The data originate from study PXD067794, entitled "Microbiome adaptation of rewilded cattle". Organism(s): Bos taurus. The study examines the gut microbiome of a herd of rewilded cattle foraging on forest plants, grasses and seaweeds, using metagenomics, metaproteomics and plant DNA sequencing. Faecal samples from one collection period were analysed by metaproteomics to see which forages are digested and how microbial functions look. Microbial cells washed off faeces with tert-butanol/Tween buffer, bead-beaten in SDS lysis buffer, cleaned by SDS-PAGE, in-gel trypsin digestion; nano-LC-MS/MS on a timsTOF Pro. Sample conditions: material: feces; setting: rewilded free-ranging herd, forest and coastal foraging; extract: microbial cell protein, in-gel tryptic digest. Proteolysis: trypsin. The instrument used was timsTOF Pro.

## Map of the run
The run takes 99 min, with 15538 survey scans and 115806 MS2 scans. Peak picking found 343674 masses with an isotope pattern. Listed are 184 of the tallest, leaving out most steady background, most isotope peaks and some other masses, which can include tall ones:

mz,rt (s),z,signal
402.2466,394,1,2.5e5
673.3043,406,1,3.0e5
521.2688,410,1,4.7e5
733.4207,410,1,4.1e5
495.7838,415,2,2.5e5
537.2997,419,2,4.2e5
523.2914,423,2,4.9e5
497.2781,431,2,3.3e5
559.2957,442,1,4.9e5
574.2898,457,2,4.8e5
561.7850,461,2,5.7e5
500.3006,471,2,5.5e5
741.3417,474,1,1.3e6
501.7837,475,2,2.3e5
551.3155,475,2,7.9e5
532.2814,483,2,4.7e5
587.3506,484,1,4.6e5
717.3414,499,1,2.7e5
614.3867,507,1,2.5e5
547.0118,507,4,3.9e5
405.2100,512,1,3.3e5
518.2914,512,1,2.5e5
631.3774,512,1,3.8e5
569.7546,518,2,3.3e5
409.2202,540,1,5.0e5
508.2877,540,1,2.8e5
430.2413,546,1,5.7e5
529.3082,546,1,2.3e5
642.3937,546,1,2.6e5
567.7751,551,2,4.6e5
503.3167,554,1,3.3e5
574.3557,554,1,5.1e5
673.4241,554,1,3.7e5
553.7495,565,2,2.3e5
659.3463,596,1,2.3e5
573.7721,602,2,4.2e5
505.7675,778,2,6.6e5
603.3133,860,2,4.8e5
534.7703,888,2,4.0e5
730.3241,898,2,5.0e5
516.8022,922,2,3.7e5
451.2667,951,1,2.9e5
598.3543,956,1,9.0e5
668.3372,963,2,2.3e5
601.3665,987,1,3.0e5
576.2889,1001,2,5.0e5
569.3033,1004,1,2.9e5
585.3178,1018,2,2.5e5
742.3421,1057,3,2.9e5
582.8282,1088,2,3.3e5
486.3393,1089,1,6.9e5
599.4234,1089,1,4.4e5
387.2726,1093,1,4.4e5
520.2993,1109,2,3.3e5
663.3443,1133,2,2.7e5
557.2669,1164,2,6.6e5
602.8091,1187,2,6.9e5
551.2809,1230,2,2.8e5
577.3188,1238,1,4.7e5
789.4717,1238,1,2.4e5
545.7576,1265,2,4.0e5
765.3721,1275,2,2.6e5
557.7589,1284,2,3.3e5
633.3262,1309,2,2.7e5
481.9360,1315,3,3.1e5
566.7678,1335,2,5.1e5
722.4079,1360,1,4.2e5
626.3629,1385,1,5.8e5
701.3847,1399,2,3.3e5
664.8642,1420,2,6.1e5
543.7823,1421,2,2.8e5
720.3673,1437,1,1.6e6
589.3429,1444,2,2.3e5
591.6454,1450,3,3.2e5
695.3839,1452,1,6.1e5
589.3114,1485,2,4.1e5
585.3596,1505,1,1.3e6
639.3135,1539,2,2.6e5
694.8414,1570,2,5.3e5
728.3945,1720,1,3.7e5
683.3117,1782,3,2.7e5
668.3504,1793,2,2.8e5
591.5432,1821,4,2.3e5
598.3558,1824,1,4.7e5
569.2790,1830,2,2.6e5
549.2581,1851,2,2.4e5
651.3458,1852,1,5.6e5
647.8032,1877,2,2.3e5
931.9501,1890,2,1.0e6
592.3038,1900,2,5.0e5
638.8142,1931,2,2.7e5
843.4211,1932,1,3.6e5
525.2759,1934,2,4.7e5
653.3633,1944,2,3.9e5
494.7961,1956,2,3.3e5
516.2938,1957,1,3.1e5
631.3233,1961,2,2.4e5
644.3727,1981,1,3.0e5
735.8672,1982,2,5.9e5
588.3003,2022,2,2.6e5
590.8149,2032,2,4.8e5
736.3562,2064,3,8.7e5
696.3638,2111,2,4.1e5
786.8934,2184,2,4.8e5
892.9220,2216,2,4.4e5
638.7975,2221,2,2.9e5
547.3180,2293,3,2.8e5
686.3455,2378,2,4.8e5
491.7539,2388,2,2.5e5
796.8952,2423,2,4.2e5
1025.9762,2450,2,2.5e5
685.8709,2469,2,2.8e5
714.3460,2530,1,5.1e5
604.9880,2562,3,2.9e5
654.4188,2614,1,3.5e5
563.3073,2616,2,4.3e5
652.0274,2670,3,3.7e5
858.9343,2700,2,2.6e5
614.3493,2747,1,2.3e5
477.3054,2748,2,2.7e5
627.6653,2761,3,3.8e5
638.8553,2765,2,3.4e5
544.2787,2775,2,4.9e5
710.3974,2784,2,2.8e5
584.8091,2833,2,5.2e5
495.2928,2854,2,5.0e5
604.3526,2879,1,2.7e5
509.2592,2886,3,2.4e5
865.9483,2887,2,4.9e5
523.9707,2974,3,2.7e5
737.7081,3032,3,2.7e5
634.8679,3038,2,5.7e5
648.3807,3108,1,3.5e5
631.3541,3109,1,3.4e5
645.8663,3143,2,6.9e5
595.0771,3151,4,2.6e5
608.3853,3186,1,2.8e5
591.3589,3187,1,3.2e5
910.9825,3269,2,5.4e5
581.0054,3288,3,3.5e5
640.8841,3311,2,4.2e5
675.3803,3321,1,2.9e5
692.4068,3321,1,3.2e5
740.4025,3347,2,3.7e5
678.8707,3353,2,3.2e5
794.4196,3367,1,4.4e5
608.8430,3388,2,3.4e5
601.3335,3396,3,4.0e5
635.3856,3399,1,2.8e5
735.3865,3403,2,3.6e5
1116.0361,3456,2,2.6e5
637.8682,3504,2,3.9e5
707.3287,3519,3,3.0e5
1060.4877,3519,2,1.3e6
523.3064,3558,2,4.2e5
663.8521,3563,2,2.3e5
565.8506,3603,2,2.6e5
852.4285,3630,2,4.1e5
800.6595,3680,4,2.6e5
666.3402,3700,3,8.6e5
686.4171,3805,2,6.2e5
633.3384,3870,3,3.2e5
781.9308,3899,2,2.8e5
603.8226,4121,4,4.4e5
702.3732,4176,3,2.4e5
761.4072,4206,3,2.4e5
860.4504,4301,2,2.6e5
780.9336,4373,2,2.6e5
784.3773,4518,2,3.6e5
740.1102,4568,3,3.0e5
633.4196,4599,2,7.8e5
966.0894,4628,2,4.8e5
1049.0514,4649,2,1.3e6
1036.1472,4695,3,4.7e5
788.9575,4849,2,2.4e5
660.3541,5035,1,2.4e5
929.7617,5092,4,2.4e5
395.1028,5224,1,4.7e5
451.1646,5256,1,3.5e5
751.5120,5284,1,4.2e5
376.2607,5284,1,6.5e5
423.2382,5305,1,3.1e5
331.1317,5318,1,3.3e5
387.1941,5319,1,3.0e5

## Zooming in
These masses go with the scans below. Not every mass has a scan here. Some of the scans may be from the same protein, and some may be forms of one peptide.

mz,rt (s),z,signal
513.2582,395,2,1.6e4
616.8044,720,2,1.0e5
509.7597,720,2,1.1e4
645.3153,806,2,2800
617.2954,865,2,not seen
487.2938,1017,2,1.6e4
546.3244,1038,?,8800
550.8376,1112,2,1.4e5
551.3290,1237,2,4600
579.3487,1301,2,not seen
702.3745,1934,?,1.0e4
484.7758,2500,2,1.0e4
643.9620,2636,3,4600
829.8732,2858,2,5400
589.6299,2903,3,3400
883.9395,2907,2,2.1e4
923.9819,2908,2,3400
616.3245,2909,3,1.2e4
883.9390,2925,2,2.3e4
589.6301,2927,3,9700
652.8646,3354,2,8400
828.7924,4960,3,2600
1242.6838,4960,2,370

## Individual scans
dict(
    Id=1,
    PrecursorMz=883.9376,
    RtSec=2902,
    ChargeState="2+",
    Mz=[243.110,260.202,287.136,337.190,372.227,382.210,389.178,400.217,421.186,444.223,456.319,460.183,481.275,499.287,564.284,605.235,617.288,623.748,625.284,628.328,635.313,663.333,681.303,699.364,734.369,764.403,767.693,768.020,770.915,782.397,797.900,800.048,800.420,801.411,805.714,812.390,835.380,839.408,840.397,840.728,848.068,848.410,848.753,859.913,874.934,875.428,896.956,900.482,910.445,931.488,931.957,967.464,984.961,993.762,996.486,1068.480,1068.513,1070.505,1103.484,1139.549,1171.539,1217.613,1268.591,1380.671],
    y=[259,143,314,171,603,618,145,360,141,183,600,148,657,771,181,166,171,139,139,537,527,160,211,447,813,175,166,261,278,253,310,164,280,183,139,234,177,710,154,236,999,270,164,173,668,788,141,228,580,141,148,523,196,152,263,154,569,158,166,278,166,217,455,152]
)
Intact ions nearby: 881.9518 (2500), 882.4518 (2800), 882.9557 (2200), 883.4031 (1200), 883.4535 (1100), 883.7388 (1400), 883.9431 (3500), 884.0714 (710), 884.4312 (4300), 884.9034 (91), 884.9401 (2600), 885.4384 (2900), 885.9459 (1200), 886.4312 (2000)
What each peak is: {"564.284": "y4", "635.313": "y5", "782.397": "y6", "839.408": "y7", "910.445": "y8", "967.464": "y9", "1068.513": "y10", "1139.549": "y11", "1268.591": "y12", "797.900": "y16++", "287.136": "b4", "400.217": "b5", "499.287": "b6", "628.328": "b7", "699.364": "b8", "800.420": "b9", "382.210": "b5-H2O", "481.275": "b6-H2O", "372.227": "a5", "874.934": "p-H2O++", "875.428": "p-NH3++"}
Candidate: TAGGLVEATGAGFANTW(ox)K (more likely than not, 70%)

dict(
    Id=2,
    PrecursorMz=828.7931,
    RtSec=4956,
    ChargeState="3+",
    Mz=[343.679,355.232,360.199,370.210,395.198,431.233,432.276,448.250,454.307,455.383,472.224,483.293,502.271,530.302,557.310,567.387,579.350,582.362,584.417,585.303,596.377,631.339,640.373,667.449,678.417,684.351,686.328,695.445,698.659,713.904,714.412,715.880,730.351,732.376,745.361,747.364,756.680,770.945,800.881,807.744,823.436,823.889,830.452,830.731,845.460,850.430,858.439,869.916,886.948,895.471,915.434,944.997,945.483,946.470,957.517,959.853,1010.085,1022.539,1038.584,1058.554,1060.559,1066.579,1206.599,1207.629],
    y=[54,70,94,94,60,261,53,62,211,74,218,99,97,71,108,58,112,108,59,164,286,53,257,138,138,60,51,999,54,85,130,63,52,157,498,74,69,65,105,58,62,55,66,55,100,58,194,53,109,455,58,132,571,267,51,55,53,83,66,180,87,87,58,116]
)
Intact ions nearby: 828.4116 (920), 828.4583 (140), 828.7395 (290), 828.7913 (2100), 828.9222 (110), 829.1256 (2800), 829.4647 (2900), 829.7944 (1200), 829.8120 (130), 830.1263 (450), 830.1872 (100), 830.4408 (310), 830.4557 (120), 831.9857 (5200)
What each peak is: {"360.199": "y3", "431.233": "y4", "502.271": "y5", "745.361": "y7", "858.439": "y8", "945.483": "y9", "1058.554": "y10", "895.471": "y16++", "944.997": "y17++", "355.232": "b3", "483.293": "b4", "596.377": "b5", "695.445": "b6", "1038.584": "b9", "886.948": "y16-NH3++", "579.350": "b5-NH3", "678.417": "b6-NH3", "667.449": "a6", "370.210": "int. QIQ", "472.224": "int. PVM(ox)Q", "585.303": "int. PVM(ox)QL", "732.376": "int. PVM(ox)QLF"}
Candidate: LQIQLVPVM(ox)QLFLSLDQAAQGR (almost certain, 99%)

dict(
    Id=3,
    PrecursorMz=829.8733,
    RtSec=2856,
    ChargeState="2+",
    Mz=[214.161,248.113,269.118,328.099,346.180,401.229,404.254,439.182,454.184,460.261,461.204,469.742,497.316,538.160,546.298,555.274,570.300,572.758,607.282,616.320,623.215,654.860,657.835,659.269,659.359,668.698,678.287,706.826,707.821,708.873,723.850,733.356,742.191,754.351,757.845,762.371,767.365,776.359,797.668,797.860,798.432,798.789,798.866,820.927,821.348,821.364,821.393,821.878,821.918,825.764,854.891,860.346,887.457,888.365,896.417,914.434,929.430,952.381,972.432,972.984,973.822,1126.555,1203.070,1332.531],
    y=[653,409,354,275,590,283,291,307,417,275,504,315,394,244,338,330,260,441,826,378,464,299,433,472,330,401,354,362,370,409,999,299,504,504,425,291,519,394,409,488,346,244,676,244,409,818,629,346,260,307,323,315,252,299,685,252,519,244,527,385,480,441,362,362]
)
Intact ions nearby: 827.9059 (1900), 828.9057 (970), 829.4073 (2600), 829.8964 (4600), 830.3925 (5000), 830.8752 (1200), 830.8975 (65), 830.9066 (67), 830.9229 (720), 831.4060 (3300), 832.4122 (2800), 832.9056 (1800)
What each peak is: no ion series assigned
Candidate: unassigned

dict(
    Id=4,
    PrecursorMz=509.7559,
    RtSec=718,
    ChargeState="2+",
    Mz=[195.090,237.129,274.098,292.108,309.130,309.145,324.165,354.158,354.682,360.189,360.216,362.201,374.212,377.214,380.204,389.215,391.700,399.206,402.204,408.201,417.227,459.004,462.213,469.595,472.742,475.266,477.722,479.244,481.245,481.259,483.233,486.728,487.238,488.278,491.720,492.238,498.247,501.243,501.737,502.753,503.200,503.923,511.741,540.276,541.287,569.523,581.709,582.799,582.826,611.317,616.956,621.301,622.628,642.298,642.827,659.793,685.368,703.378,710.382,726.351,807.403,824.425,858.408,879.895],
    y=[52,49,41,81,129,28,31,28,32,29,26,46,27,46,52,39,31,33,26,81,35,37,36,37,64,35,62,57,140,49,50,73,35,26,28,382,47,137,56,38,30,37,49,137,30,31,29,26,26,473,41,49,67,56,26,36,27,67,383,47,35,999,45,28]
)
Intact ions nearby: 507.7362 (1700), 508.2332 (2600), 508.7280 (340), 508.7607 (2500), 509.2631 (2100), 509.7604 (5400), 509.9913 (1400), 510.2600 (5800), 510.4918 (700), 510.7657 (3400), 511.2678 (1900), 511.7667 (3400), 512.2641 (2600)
What each peak is: {"377.214": "y3", "540.276": "y4", "611.317": "y5", "710.382": "y6", "824.425": "y7", "481.245": "y8++", "195.090": "b2", "309.130": "b3", "408.201": "b4", "642.298": "b6", "360.189": "y3-NH3", "807.403": "y7-NH3", "292.108": "b3-NH3", "462.213": "b5-NH3", "380.204": "a4", "501.243": "p-NH3++"}
Candidate: GHNVAYTTR (almost certain, 99%)

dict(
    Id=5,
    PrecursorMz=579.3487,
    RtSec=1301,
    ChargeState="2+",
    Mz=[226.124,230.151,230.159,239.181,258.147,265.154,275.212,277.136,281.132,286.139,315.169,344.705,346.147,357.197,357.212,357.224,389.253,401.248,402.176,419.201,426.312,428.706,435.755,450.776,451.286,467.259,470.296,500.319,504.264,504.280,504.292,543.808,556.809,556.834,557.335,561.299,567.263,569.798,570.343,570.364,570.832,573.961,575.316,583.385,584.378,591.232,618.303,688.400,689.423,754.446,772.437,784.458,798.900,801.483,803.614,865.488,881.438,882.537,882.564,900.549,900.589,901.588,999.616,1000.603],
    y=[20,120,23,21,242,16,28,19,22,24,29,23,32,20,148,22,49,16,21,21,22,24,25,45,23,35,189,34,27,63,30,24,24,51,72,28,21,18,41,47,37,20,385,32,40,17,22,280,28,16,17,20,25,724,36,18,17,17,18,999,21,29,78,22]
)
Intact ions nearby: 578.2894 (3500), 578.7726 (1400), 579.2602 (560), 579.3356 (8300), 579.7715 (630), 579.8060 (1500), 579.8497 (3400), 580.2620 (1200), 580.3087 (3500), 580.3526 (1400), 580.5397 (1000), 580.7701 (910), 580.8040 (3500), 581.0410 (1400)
What each peak is: {"275.212": "y2", "389.253": "y3", "504.280": "y4", "575.316": "y5", "688.400": "y6", "344.705": "y6++", "801.483": "y7", "401.248": "y7++", "900.549": "y8", "450.776": "y8++", "999.616": "y9", "500.319": "y9++", "258.147": "b2", "357.212": "b3", "470.296": "b4", "583.385": "b5", "784.458": "y7-NH3", "882.537": "y8-H2O", "865.488": "b8-H2O", "230.151": "a2", "570.343": "p-H2O++", "570.832": "p-NH3++"}
Candidate: (cam)-TVVLLADNKK (highly likely, 85%)

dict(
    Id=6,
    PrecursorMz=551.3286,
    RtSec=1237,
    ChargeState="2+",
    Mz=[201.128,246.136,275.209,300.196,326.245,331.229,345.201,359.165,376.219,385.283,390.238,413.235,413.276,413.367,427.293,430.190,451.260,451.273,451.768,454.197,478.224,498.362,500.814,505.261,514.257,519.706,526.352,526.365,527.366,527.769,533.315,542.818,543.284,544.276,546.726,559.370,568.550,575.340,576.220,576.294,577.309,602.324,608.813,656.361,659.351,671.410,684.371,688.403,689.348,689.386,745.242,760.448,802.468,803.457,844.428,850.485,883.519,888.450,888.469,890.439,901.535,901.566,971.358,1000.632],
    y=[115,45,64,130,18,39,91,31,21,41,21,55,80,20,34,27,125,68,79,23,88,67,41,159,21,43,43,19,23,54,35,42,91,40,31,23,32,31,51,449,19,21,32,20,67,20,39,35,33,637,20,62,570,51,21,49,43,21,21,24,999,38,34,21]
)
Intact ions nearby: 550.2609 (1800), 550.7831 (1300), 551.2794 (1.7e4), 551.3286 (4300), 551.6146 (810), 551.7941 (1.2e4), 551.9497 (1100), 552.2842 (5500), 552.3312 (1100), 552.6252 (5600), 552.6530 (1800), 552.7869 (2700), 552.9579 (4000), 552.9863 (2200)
What each peak is: {"275.209": "y2", "390.238": "y3", "505.261": "y4", "576.294": "y5", "689.386": "y6", "345.201": "y6++", "802.468": "y7", "901.535": "y8", "451.273": "y8++", "500.814": "y9++", "300.196": "b3", "413.276": "b4", "526.365": "b5", "883.519": "y8-H2O", "385.283": "a4", "542.818": "p-NH3++", "326.245": "int. VLL"}
Candidate: TVVLLADN(deam)KK (almost certain, 98%)

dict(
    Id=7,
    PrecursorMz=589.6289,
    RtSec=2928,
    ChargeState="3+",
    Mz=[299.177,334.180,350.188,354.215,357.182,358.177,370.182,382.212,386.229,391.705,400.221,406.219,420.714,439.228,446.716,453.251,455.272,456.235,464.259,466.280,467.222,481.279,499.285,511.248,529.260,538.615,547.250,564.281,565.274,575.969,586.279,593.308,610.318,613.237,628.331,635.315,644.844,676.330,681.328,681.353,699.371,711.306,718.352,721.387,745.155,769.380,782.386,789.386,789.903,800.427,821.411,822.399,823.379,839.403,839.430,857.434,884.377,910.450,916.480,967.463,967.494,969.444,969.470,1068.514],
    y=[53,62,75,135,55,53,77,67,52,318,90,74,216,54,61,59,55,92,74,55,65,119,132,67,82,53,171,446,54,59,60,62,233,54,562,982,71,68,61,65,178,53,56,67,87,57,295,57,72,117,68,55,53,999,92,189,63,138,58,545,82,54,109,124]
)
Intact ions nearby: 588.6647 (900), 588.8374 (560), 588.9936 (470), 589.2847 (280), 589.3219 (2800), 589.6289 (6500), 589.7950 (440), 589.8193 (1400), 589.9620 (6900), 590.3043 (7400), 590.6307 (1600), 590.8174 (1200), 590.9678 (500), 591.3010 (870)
What each peak is: {"564.281": "y4", "635.315": "y5", "782.386": "y6", "839.403": "y7", "910.450": "y8", "967.463": "y9", "1068.514": "y10", "769.380": "y15++", "400.221": "b5", "499.285": "b6", "628.331": "b7", "699.371": "b8", "800.427": "b9", "857.434": "b10", "547.250": "y4-NH3", "446.716": "y8-H2O++", "789.386": "y16-NH3++", "382.212": "b5-H2O", "481.279": "b6-H2O", "610.318": "b7-H2O", "681.353": "b8-H2O", "839.430": "b10-H2O", "967.494": "b12-H2O"}
Candidate: TAGGLVEATGAGFANTW(ox)K (more likely than not, 70%)

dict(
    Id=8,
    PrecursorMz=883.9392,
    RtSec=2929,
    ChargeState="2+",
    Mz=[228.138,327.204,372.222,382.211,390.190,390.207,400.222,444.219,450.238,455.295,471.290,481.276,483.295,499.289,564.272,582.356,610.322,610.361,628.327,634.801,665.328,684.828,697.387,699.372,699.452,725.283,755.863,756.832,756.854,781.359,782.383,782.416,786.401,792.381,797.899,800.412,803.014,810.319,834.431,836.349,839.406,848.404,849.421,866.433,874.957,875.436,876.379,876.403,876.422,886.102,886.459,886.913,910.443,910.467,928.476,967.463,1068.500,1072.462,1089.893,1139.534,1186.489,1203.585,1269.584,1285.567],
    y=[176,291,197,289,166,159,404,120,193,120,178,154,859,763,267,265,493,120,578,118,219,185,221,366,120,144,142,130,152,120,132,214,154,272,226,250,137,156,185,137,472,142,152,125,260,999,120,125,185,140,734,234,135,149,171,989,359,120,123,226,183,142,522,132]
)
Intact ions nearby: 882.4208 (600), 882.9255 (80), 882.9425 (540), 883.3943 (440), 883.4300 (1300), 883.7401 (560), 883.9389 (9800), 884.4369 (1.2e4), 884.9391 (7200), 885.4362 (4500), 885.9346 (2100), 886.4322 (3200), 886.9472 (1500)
What each peak is: no ion series assigned
Candidate: no confident match

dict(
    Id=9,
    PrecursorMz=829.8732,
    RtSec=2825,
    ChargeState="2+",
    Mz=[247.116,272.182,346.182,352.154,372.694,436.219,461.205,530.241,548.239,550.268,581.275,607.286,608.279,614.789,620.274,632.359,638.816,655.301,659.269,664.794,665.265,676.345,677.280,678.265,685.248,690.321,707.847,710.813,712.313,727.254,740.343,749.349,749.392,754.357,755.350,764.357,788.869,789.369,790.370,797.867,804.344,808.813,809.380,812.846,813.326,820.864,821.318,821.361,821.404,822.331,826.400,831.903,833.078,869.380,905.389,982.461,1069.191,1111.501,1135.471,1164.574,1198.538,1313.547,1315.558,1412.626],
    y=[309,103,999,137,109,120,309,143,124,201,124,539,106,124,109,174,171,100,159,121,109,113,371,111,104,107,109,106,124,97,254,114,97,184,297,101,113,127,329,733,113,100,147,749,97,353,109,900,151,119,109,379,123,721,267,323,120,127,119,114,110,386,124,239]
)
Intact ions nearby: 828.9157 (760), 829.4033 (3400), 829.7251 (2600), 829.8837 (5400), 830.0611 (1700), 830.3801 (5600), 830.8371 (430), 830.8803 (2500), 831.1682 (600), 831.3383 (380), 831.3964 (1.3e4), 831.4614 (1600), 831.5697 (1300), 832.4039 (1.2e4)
What each peak is: {"436.219": "y3", "550.268": "y4", "607.286": "y5", "754.357": "y6", "869.380": "y7", "982.461": "y8", "1111.501": "y9", "1198.538": "y10", "1313.547": "y11", "1412.626": "y12", "247.116": "b2", "346.182": "b3", "461.205": "b4", "548.239": "b5", "677.280": "b6", "790.370": "b7", "905.389": "b8", "659.269": "b6-H2O", "820.864": "p-H2O++", "821.361": "p-NH3++"}
Candidate: M(ox)VVDSELDFGNSW(ox)K (more likely than not, 75%)

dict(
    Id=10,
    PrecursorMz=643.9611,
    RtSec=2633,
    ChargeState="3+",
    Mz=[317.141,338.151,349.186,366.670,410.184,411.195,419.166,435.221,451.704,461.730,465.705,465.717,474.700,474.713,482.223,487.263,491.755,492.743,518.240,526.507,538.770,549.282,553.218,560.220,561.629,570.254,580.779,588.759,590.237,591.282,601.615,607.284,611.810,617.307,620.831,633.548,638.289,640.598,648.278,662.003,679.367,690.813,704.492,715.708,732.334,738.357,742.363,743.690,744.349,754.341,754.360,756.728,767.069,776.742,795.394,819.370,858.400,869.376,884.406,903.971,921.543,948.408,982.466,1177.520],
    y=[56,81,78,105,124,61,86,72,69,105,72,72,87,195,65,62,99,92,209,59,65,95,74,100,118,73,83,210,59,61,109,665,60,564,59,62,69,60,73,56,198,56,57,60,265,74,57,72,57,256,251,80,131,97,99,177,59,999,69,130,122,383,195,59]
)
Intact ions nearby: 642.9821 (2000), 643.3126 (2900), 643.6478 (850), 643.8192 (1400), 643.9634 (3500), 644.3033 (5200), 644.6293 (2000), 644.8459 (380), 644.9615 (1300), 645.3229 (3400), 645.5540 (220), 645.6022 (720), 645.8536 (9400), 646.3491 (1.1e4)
What each peak is: {"349.186": "y2", "607.284": "y5", "754.360": "y6", "869.376": "y7", "982.466": "y8", "419.166": "b3", "518.240": "b4", "617.307": "b5", "732.334": "b6", "366.670": "b6++", "819.370": "b7", "410.184": "b7++", "948.408": "b8", "474.713": "b8++", "588.759": "b10++", "690.813": "b12++", "648.278": "y11-H2O++", "884.406": "b8-CH4SO", "465.705": "b8-H2O++", "638.289": "p-NH3+++"}
Candidate: DRM(ox)VVDSELDFGNSW(ox)K (more likely than not, 75%)

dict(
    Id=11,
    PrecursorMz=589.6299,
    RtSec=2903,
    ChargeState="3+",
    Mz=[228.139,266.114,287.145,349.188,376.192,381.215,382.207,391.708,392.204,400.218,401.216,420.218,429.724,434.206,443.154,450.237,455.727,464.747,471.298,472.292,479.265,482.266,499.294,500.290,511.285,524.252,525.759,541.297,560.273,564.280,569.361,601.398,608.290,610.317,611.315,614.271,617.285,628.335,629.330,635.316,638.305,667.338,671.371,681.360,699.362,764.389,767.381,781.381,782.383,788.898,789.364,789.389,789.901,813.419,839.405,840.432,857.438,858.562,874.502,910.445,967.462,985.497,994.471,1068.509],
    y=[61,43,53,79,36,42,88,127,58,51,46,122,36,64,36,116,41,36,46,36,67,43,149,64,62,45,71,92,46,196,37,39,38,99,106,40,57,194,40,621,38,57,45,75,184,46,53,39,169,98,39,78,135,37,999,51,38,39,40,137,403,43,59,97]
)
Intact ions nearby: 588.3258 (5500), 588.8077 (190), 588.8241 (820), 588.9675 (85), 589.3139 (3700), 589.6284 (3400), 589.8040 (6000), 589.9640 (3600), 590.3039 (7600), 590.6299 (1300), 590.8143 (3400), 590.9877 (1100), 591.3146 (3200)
What each peak is: {"349.188": "y2", "450.237": "y3", "564.280": "y4", "635.316": "y5", "782.383": "y6", "839.405": "y7", "910.445": "y8", "455.727": "y8++", "967.462": "y9", "1068.509": "y10", "400.218": "b5", "499.294": "b6", "628.335": "b7", "699.362": "b8", "857.438": "b10", "985.497": "b12", "525.759": "y10-H2O++", "788.898": "y16-H2O++", "789.389": "y16-NH3++", "382.207": "b5-H2O", "610.317": "b7-H2O", "681.360": "b8-H2O", "671.371": "a8", "434.206": "int. FANT"}
Candidate: TAGGLVEATGAGFANTW(ox)K (more likely than not, 75%)

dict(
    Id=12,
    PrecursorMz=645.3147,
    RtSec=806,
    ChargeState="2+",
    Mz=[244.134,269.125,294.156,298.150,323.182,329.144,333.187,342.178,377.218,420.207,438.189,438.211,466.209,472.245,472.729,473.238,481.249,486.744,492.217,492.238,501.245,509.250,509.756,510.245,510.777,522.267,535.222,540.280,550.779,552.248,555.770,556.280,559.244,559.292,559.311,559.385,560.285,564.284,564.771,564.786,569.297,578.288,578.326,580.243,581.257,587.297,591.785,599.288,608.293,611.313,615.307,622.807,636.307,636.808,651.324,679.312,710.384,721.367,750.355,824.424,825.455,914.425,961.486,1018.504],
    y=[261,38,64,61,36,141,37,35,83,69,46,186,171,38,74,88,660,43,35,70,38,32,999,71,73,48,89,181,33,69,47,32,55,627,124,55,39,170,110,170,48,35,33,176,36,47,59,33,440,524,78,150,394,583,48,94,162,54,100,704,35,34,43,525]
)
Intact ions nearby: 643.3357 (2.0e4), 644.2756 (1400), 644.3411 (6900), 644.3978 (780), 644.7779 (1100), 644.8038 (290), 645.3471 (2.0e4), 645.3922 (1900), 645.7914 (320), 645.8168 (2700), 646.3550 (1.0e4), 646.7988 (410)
Against scan 4, this peptide measures about 271.12 Da heavier. The peaks in common include scan 4's y3, y4, y5, y6, y7 and y8++. Shifted by that mass: scan 4's b2 to 466.209 (b4 here), b3 to 580.243 (b5 here), b4 to 679.312 (b6 here).
What each peak is: {"377.218": "y3", "540.280": "y4", "611.313": "y5", "710.384": "y6", "824.424": "y7", "961.486": "y8", "481.249": "y8++", "1018.504": "y9", "509.756": "y9++", "559.292": "y10++", "329.144": "b3", "466.209": "b4", "580.243": "b5", "679.312": "b6", "750.355": "b7", "522.267": "y4-H2O", "472.245": "y8-H2O++", "472.729": "y8-NH3++", "501.245": "y9-NH3++", "550.779": "y10-NH3++", "438.211": "a4", "651.324": "a6", "636.307": "p-H2O++", "636.808": "p-NH3++", "294.156": "int. VGH"}
Candidate: (cam)-DVGHNVAYTTR (more likely than not, 75%); D(cam)VGHNVAYTTR (less likely, 10%)

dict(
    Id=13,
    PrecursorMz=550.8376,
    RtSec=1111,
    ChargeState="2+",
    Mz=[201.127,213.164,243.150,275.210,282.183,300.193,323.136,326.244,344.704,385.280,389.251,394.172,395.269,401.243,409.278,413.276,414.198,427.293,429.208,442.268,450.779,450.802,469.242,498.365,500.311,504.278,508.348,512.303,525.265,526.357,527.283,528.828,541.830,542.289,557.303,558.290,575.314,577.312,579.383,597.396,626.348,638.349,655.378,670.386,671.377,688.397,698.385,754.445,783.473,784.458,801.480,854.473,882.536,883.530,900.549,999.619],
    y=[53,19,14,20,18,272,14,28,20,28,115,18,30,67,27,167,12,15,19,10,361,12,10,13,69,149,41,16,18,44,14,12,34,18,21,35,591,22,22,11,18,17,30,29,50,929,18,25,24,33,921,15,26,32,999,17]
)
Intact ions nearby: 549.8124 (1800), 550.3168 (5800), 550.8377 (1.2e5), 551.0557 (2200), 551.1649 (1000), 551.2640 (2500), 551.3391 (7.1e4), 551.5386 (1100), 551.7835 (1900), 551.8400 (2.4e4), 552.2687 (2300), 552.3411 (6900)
Relative to scan 6, the neutral mass is about 0.98 Da lighter. Recurring here: that scan's b3, b4, b5 and y2. Shifted by that mass, divided by the ion's charge: that scan's y3 to 389.251, y4 to 504.278, y5 to 575.314, y6 to 688.397, y6++ to 344.704.
What each peak is: {"275.210": "y2", "389.251": "y3", "504.278": "y4", "575.314": "y5", "688.397": "y6", "344.704": "y6++", "801.480": "y7", "401.243": "y7++", "900.549": "y8", "450.779": "y8++", "999.619": "y9", "500.311": "y9++", "300.193": "b3", "413.276": "b4", "526.357": "b5", "597.396": "b6", "557.303": "y5-H2O", "558.290": "y5-NH3", "670.386": "y6-H2O", "671.377": "y6-NH3", "783.473": "y7-H2O", "784.458": "y7-NH3", "882.536": "y8-H2O", "883.530": "y8-NH3", "442.268": "y8-NH3++", "282.183": "b3-H2O", "395.269": "b4-H2O", "508.348": "b5-H2O", "579.383": "b6-H2O", "385.280": "a4", "498.365": "a5", "541.830": "p-H2O++", "326.244": "int. VLL", "414.198": "int. LADN", "429.208": "int. ADNK"}
Candidate: TVVLLADNKK (almost certain, 99%)

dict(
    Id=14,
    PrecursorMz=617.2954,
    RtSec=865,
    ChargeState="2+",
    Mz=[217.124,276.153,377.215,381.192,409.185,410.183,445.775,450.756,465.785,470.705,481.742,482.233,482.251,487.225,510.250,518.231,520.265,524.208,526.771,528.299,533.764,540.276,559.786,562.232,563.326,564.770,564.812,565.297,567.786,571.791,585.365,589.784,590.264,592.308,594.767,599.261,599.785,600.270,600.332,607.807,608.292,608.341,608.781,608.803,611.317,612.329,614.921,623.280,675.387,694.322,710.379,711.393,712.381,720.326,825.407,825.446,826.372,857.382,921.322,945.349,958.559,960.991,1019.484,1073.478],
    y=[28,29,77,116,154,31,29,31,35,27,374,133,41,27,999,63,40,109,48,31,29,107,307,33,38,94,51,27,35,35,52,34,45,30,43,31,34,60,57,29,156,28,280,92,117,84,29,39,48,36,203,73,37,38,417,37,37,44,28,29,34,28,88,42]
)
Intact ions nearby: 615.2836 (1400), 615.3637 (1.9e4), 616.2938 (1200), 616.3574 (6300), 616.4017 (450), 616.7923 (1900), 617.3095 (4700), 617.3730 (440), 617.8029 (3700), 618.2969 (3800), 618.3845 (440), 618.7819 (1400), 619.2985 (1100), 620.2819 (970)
Against scan 4, the neutral mass is about 215.08 Da heavier. Recurring here: scan 4's y3, y4, y5 and y6. Shifted by that mass: scan 4's b3 to 524.208 (b5 here), b4 to 623.280 (b6 here), b6 to 857.382 (b8 here).
What each peak is: {"377.215": "y3", "540.276": "y4", "611.317": "y5", "710.379": "y6", "825.407": "y7", "481.742": "y8++", "1019.484": "y9", "510.250": "y9++", "559.786": "y10++", "409.185": "b4", "524.208": "b5", "623.280": "b6", "694.322": "b7", "857.382": "b8", "470.705": "b9-H2O++", "381.192": "a4", "608.292": "p-H2O++", "608.781": "p-NH3++"}
Candidate: DVGHN(deam)VAYTTR (almost certain, 99%)

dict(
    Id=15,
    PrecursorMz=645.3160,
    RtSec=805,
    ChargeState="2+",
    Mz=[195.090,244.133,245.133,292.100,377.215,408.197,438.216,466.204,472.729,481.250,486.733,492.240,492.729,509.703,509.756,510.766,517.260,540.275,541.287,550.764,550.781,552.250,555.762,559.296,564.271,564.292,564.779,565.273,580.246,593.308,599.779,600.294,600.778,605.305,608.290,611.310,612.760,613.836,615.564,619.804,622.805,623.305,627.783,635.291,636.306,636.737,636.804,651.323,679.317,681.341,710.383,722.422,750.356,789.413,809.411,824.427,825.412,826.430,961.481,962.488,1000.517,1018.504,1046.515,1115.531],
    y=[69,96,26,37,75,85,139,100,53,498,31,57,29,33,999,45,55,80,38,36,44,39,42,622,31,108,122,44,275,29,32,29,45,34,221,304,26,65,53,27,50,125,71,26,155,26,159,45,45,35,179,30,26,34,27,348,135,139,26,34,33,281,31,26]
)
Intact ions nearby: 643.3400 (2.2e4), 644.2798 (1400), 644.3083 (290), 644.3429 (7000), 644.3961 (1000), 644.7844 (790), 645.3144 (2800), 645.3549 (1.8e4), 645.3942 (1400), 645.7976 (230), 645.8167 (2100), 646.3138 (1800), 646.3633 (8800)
Relative to scan 14, the neutral mass is about 56.04 Da heavier. Recurring here: scan 14's y3, y4, y5 and y6. Moved by the same mass, divided by the ion's charge: scan 14's b5 to 580.246, b6 to 679.317, b7 to 750.356, y8++ to 509.756 (y9++ here).
What each peak is: {"377.215": "y3", "540.275": "y4", "611.310": "y5", "710.383": "y6", "824.427": "y7", "961.481": "y8", "481.250": "y8++", "1018.504": "y9", "509.756": "y9++", "559.296": "y10++", "466.204": "b4", "580.246": "b5", "679.317": "b6", "750.356": "b7", "593.308": "y5-H2O", "472.729": "y8-NH3++", "550.781": "y10-NH3++", "244.133": "a2", "552.250": "a5", "651.323": "a6", "636.306": "p-H2O++", "636.804": "p-NH3++", "408.197": "int. VGHN"}
Candidate: (cam)-DVGHNVAYTTR (more likely than not, 70%); D(cam)VGHNVAYTTR (less likely, 15%)

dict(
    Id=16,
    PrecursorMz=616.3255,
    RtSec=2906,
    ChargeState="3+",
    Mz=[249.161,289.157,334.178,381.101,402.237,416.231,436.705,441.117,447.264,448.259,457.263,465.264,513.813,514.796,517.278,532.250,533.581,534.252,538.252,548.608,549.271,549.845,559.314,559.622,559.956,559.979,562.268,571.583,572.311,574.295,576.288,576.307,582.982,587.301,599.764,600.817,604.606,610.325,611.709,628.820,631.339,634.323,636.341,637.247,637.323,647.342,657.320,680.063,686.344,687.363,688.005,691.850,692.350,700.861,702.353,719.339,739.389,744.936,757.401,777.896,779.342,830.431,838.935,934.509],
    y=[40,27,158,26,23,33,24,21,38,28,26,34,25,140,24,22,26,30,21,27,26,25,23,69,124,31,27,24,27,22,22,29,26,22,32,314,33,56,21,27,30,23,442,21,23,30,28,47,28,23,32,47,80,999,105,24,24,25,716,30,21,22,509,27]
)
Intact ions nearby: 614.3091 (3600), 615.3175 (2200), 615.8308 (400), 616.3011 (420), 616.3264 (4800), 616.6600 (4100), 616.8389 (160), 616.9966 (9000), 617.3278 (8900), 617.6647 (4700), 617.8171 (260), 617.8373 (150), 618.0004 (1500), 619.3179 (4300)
What each peak is: {"465.264": "y7++", "514.796": "y8++", "572.311": "y9++", "600.817": "y10++", "636.341": "y11++", "700.861": "y12++", "757.401": "y13++", "838.935": "y14++", "334.178": "b3", "447.264": "b4", "576.307": "b5", "647.342": "b6", "691.850": "y12-H2O++", "692.350": "y12-NH3++", "686.344": "b7-H2O", "610.325": "p-H2O+++"}
Candidate: GLYLEAGDVVLRQEER (almost certain, 99%)

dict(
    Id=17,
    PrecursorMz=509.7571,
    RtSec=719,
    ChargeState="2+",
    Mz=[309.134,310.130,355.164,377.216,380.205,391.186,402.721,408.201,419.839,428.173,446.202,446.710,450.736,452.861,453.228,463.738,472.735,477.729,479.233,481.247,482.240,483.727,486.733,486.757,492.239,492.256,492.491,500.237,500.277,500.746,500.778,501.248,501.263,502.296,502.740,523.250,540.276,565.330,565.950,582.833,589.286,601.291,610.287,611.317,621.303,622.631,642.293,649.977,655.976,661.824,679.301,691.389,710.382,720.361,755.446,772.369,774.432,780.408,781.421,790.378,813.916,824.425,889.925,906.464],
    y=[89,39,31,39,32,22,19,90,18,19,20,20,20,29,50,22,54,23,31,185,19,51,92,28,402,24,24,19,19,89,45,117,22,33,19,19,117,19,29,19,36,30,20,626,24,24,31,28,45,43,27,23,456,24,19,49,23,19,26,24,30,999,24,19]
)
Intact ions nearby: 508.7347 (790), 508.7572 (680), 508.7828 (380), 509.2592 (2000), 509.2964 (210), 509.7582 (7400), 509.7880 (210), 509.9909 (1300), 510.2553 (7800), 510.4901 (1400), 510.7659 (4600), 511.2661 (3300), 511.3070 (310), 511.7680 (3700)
Same precursor as scan 4 and at about the same time. Recurring here: that scan's b4, b6, y3, y4, y5, y6, y7 and y8++.
What each peak is: {"377.216": "y3", "540.276": "y4", "611.317": "y5", "710.382": "y6", "824.425": "y7", "481.247": "y8++", "309.134": "b3", "408.201": "b4", "479.233": "b5", "642.293": "b6", "523.250": "y4-NH3", "472.735": "y8-NH3++", "380.205": "a4", "500.746": "p-H2O++", "501.248": "p-NH3++"}
Candidate: GHNVAYTTR (almost certain, 99%)

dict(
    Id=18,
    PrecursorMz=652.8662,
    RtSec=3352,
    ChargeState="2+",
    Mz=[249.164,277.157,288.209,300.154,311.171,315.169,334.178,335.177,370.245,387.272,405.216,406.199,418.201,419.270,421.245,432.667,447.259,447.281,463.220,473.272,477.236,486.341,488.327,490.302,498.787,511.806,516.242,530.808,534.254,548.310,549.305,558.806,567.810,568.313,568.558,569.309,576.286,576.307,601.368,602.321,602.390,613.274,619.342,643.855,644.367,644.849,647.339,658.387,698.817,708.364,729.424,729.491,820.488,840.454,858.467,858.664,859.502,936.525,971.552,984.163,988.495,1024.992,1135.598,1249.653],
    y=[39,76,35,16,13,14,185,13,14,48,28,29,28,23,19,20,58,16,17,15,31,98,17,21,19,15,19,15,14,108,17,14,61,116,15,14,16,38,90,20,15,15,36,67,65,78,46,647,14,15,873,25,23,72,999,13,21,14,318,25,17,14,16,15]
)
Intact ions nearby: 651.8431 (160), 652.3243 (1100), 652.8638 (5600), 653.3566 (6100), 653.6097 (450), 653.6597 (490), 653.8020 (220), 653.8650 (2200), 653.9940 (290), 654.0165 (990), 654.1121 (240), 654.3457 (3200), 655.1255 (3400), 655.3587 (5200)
Relative to scan 16, this peptide measures about 542.24 Da lighter. Shared peaks include scan 16's b3, b4, b5 and b6. Shifted by that mass, divided by the ion's charge: scan 16's y14++ to 567.810 (y10++ here).
What each peak is: {"387.272": "y3", "486.341": "y4", "601.368": "y5", "658.387": "y6", "729.424": "y7", "858.467": "y8", "971.552": "y9", "567.810": "y10++", "334.178": "b3", "447.259": "b4", "576.307": "b5", "647.339": "b6", "370.245": "y3-NH3", "840.454": "y8-H2O", "558.806": "y10-H2O++", "548.310": "a5", "619.342": "a6", "643.855": "p-H2O++", "277.157": "int. LY", "406.199": "int. YLE", "477.236": "int. YLEA"}
Candidate: GLYLEAGDVVLR (almost certain, 99%)

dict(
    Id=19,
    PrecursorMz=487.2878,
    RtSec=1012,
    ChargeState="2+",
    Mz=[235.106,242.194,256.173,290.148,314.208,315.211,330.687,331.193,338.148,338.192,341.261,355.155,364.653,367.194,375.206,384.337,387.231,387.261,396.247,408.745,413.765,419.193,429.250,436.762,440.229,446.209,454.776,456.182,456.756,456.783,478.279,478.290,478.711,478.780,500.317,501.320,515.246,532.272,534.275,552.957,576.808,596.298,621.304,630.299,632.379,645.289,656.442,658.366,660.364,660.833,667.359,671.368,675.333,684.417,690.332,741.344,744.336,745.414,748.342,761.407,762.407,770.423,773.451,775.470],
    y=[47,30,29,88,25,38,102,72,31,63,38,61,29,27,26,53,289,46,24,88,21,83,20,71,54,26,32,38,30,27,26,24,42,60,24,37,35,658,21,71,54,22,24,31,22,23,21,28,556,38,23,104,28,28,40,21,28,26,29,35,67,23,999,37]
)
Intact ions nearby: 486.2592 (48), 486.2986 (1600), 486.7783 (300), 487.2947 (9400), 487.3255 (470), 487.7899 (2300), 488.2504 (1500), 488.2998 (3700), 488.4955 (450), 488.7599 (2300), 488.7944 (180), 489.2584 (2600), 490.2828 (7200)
What each peak is: {"290.148": "y2", "419.193": "y3", "532.272": "y4", "660.364": "y5", "330.687": "y5++", "773.451": "y6", "387.231": "y6++", "436.762": "y7++", "314.208": "b3", "684.417": "b6", "515.246": "y4-NH3", "478.279": "p-H2O++", "478.780": "p-NH3++"}
Candidate: TVLKLEDR (almost certain, 98%)

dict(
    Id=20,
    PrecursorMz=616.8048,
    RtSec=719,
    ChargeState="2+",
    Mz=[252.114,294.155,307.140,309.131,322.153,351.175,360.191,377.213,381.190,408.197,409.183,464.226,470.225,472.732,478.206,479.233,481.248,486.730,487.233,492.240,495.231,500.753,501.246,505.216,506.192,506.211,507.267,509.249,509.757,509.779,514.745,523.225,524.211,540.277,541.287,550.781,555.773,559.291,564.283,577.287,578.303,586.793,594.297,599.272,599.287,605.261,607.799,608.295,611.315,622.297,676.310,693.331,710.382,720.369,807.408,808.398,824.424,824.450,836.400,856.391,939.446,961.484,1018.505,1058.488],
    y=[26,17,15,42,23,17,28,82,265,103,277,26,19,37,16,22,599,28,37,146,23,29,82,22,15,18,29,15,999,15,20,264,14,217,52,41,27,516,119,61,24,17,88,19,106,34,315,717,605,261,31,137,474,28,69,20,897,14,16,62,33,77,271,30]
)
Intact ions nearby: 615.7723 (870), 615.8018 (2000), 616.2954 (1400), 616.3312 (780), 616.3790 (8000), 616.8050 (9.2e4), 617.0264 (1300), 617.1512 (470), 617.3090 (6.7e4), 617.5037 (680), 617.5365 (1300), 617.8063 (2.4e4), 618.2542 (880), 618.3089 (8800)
Against scan 14, this peptide measures about 0.98 Da lighter. Recurring here: that scan's b4, y3, y4, y5 and y6. Moved by the same mass: scan 14's b5 to 523.225, b6 to 622.297, b7 to 693.331, b8 to 856.391, y7 to 824.424.
What each peak is: {"377.213": "y3", "540.277": "y4", "611.315": "y5", "710.382": "y6", "824.424": "y7", "961.484": "y8", "481.248": "y8++", "1018.505": "y9", "509.757": "y9++", "559.291": "y10++", "409.183": "b4", "523.225": "b5", "622.297": "b6", "693.331": "b7", "856.391": "b8", "1058.488": "b10", "360.191": "y3-NH3", "472.732": "y8-NH3++", "500.753": "y9-H2O++", "501.246": "y9-NH3++", "550.781": "y10-NH3++", "505.216": "b5-H2O", "676.310": "b7-NH3", "381.190": "a4", "495.231": "a5", "594.297": "a6", "607.799": "p-H2O++", "608.295": "p-NH3++", "294.155": "int. VGH", "309.131": "int. GHN", "351.175": "int. HNV", "408.197": "int. VGHN"}
Candidate: DVGHNVAYTTR (almost certain, 99%)

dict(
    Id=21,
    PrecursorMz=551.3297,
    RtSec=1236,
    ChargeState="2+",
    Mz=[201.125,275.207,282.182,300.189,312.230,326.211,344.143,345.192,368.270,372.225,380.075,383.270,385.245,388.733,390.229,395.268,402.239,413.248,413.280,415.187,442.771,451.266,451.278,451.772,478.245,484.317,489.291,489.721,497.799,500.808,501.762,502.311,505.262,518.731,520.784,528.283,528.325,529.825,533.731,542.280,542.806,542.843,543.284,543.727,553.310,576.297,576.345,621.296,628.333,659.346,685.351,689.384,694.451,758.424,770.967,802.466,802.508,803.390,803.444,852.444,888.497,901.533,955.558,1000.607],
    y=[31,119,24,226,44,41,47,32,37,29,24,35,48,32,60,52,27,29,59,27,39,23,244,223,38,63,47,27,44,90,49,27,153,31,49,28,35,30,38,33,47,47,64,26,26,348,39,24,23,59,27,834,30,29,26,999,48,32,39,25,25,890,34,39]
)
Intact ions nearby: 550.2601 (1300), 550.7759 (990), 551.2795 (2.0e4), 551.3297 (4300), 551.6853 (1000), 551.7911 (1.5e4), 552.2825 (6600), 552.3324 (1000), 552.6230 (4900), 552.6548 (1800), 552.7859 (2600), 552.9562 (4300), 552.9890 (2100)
The same precursor as scan 6 and at about the same time. Shared peaks include scan 6's y4, y5, y6, y6++, y7, y8, y8++ and y9++.
What each peak is: {"275.207": "y2", "390.229": "y3", "505.262": "y4", "576.297": "y5", "689.384": "y6", "345.192": "y6++", "802.466": "y7", "901.533": "y8", "451.266": "y8++", "1000.607": "y9", "500.808": "y9++", "201.125": "b2", "300.189": "b3", "413.280": "b4", "955.558": "b9", "372.225": "y3-H2O", "282.182": "b3-H2O", "395.268": "b4-H2O", "542.806": "p-NH3++", "312.230": "int. VVL"}
Candidate: TVVLLADN(deam)KK (almost certain, 99%)

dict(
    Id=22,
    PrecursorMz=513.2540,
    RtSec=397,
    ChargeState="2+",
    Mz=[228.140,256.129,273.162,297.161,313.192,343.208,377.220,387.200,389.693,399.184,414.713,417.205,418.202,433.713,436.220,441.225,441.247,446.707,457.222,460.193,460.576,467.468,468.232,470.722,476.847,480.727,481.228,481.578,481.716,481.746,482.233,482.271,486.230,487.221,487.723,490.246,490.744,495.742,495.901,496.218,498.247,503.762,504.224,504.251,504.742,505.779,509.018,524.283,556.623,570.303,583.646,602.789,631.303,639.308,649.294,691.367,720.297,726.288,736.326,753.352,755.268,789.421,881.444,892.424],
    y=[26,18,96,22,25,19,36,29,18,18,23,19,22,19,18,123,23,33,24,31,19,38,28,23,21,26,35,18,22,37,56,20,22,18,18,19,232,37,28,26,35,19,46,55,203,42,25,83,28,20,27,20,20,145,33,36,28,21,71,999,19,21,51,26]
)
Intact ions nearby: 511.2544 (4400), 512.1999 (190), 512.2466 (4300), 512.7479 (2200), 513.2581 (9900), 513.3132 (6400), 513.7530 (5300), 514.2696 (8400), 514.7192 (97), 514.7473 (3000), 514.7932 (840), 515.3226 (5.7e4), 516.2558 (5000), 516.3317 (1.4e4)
What each peak is: {"377.220": "y3", "524.283": "y4", "639.308": "y5", "753.352": "y6", "881.444": "y7", "441.225": "y7++", "387.200": "b3", "649.294": "b5", "736.326": "y6-NH3", "256.129": "b2-NH3", "504.251": "p-H2O++", "504.742": "p-NH3++"}
Candidate: (cam)-SKNDFTTR (more likely than not, 75%)

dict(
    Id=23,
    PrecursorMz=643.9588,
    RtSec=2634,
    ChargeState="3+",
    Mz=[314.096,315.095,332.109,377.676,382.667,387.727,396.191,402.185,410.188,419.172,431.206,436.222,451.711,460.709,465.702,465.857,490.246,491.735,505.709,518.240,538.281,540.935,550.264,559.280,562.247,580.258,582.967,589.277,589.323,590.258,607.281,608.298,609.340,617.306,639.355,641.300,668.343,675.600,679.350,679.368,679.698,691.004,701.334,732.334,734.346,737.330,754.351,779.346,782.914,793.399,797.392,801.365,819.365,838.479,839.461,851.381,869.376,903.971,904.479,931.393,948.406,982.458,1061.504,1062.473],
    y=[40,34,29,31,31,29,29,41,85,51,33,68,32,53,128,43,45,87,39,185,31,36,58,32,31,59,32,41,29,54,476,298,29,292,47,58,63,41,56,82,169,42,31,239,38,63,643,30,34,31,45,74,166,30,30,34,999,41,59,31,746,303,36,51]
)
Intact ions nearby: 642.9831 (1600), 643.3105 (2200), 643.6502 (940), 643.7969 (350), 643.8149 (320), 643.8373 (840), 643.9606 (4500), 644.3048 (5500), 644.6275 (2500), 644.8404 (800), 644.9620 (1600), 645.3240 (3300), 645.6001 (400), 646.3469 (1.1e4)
What each peak is: {"436.222": "y3", "550.264": "y4", "607.281": "y5", "754.351": "y6", "377.676": "y6++", "869.376": "y7", "982.458": "y8", "491.735": "y8++", "419.172": "b3", "518.240": "b4", "617.306": "b5", "732.334": "b6", "819.365": "b7", "410.188": "b7++", "948.406": "b8", "1061.504": "b9", "589.277": "y5-H2O", "590.258": "y5-NH3", "737.330": "y6-NH3", "851.381": "y7-H2O", "801.365": "b7-H2O", "931.393": "b8-NH3", "465.702": "b8-H2O++", "580.258": "b10-NH3++", "490.246": "a4", "314.096": "int. DSE-H2O", "332.109": "int. DSE"}
Candidate: DRM(ox)VVDSELDFGNSW(ox)K (more likely than not, 75%)

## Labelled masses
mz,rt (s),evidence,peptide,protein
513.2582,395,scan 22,(cam)-SKNDFTTR (uncertain),"MUC2, if the peptide is right"
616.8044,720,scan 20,DVGHNVAYTTR,MUC2
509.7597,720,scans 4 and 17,GHNVAYTTR,MUC2
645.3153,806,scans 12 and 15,(cam)-DVGHNVAYTTR (site uncertain),MUC2
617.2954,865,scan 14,DVGHN(deam)VAYTTR,MUC2
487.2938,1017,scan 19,TVLKLEDR,MUC2
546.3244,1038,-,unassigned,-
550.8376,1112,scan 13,TVVLLADNKK,MUC2
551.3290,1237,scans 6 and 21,TVVLLADN(deam)KK,MUC2
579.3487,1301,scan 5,(cam)-TVVLLADNKK,MUC2
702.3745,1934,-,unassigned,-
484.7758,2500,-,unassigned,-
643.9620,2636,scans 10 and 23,DRM(ox)VVDSELDFGNSW(ox)K (uncertain),"MUC2, if the peptide is right"
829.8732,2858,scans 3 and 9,M(ox)VVDSELDFGNSW(ox)K (uncertain),"MUC2, if the peptide is right"
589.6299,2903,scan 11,TAGGLVEATGAGFANTW(ox)K (uncertain),"MUC2, if the peptide is right"
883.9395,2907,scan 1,TAGGLVEATGAGFANTW(ox)K (uncertain),"MUC2, if the peptide is right"
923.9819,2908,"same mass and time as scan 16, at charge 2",GLYLEAGDVVLRQEER,MUC2
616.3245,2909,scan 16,GLYLEAGDVVLRQEER,MUC2
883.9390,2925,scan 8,unassigned,-
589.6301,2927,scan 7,TAGGLVEATGAGFANTW(ox)K (uncertain),"MUC2, if the peptide is right"
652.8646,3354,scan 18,GLYLEAGDVVLR,MUC2
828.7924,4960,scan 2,LQIQLVPVM(ox)QLFLSLDQAAQGR,MUC2
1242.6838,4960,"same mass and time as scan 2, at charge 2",LQIQLVPVM(ox)QLFLSLDQAAQGR,MUC2

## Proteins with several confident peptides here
- Scans 2, 4, 5, 6, 12, 13, 14, 15, 16, 17, 18, 19, 20 and 21: 7 peptides of Mucin-2 (MUC2, F2FB40). These scans cover residues 479-488, 535-556, 757-772, 951-958 and 966-976 of its 3266 residues. Scans 1, 7, 9, 10, 11, 22 and 23 may belong here too.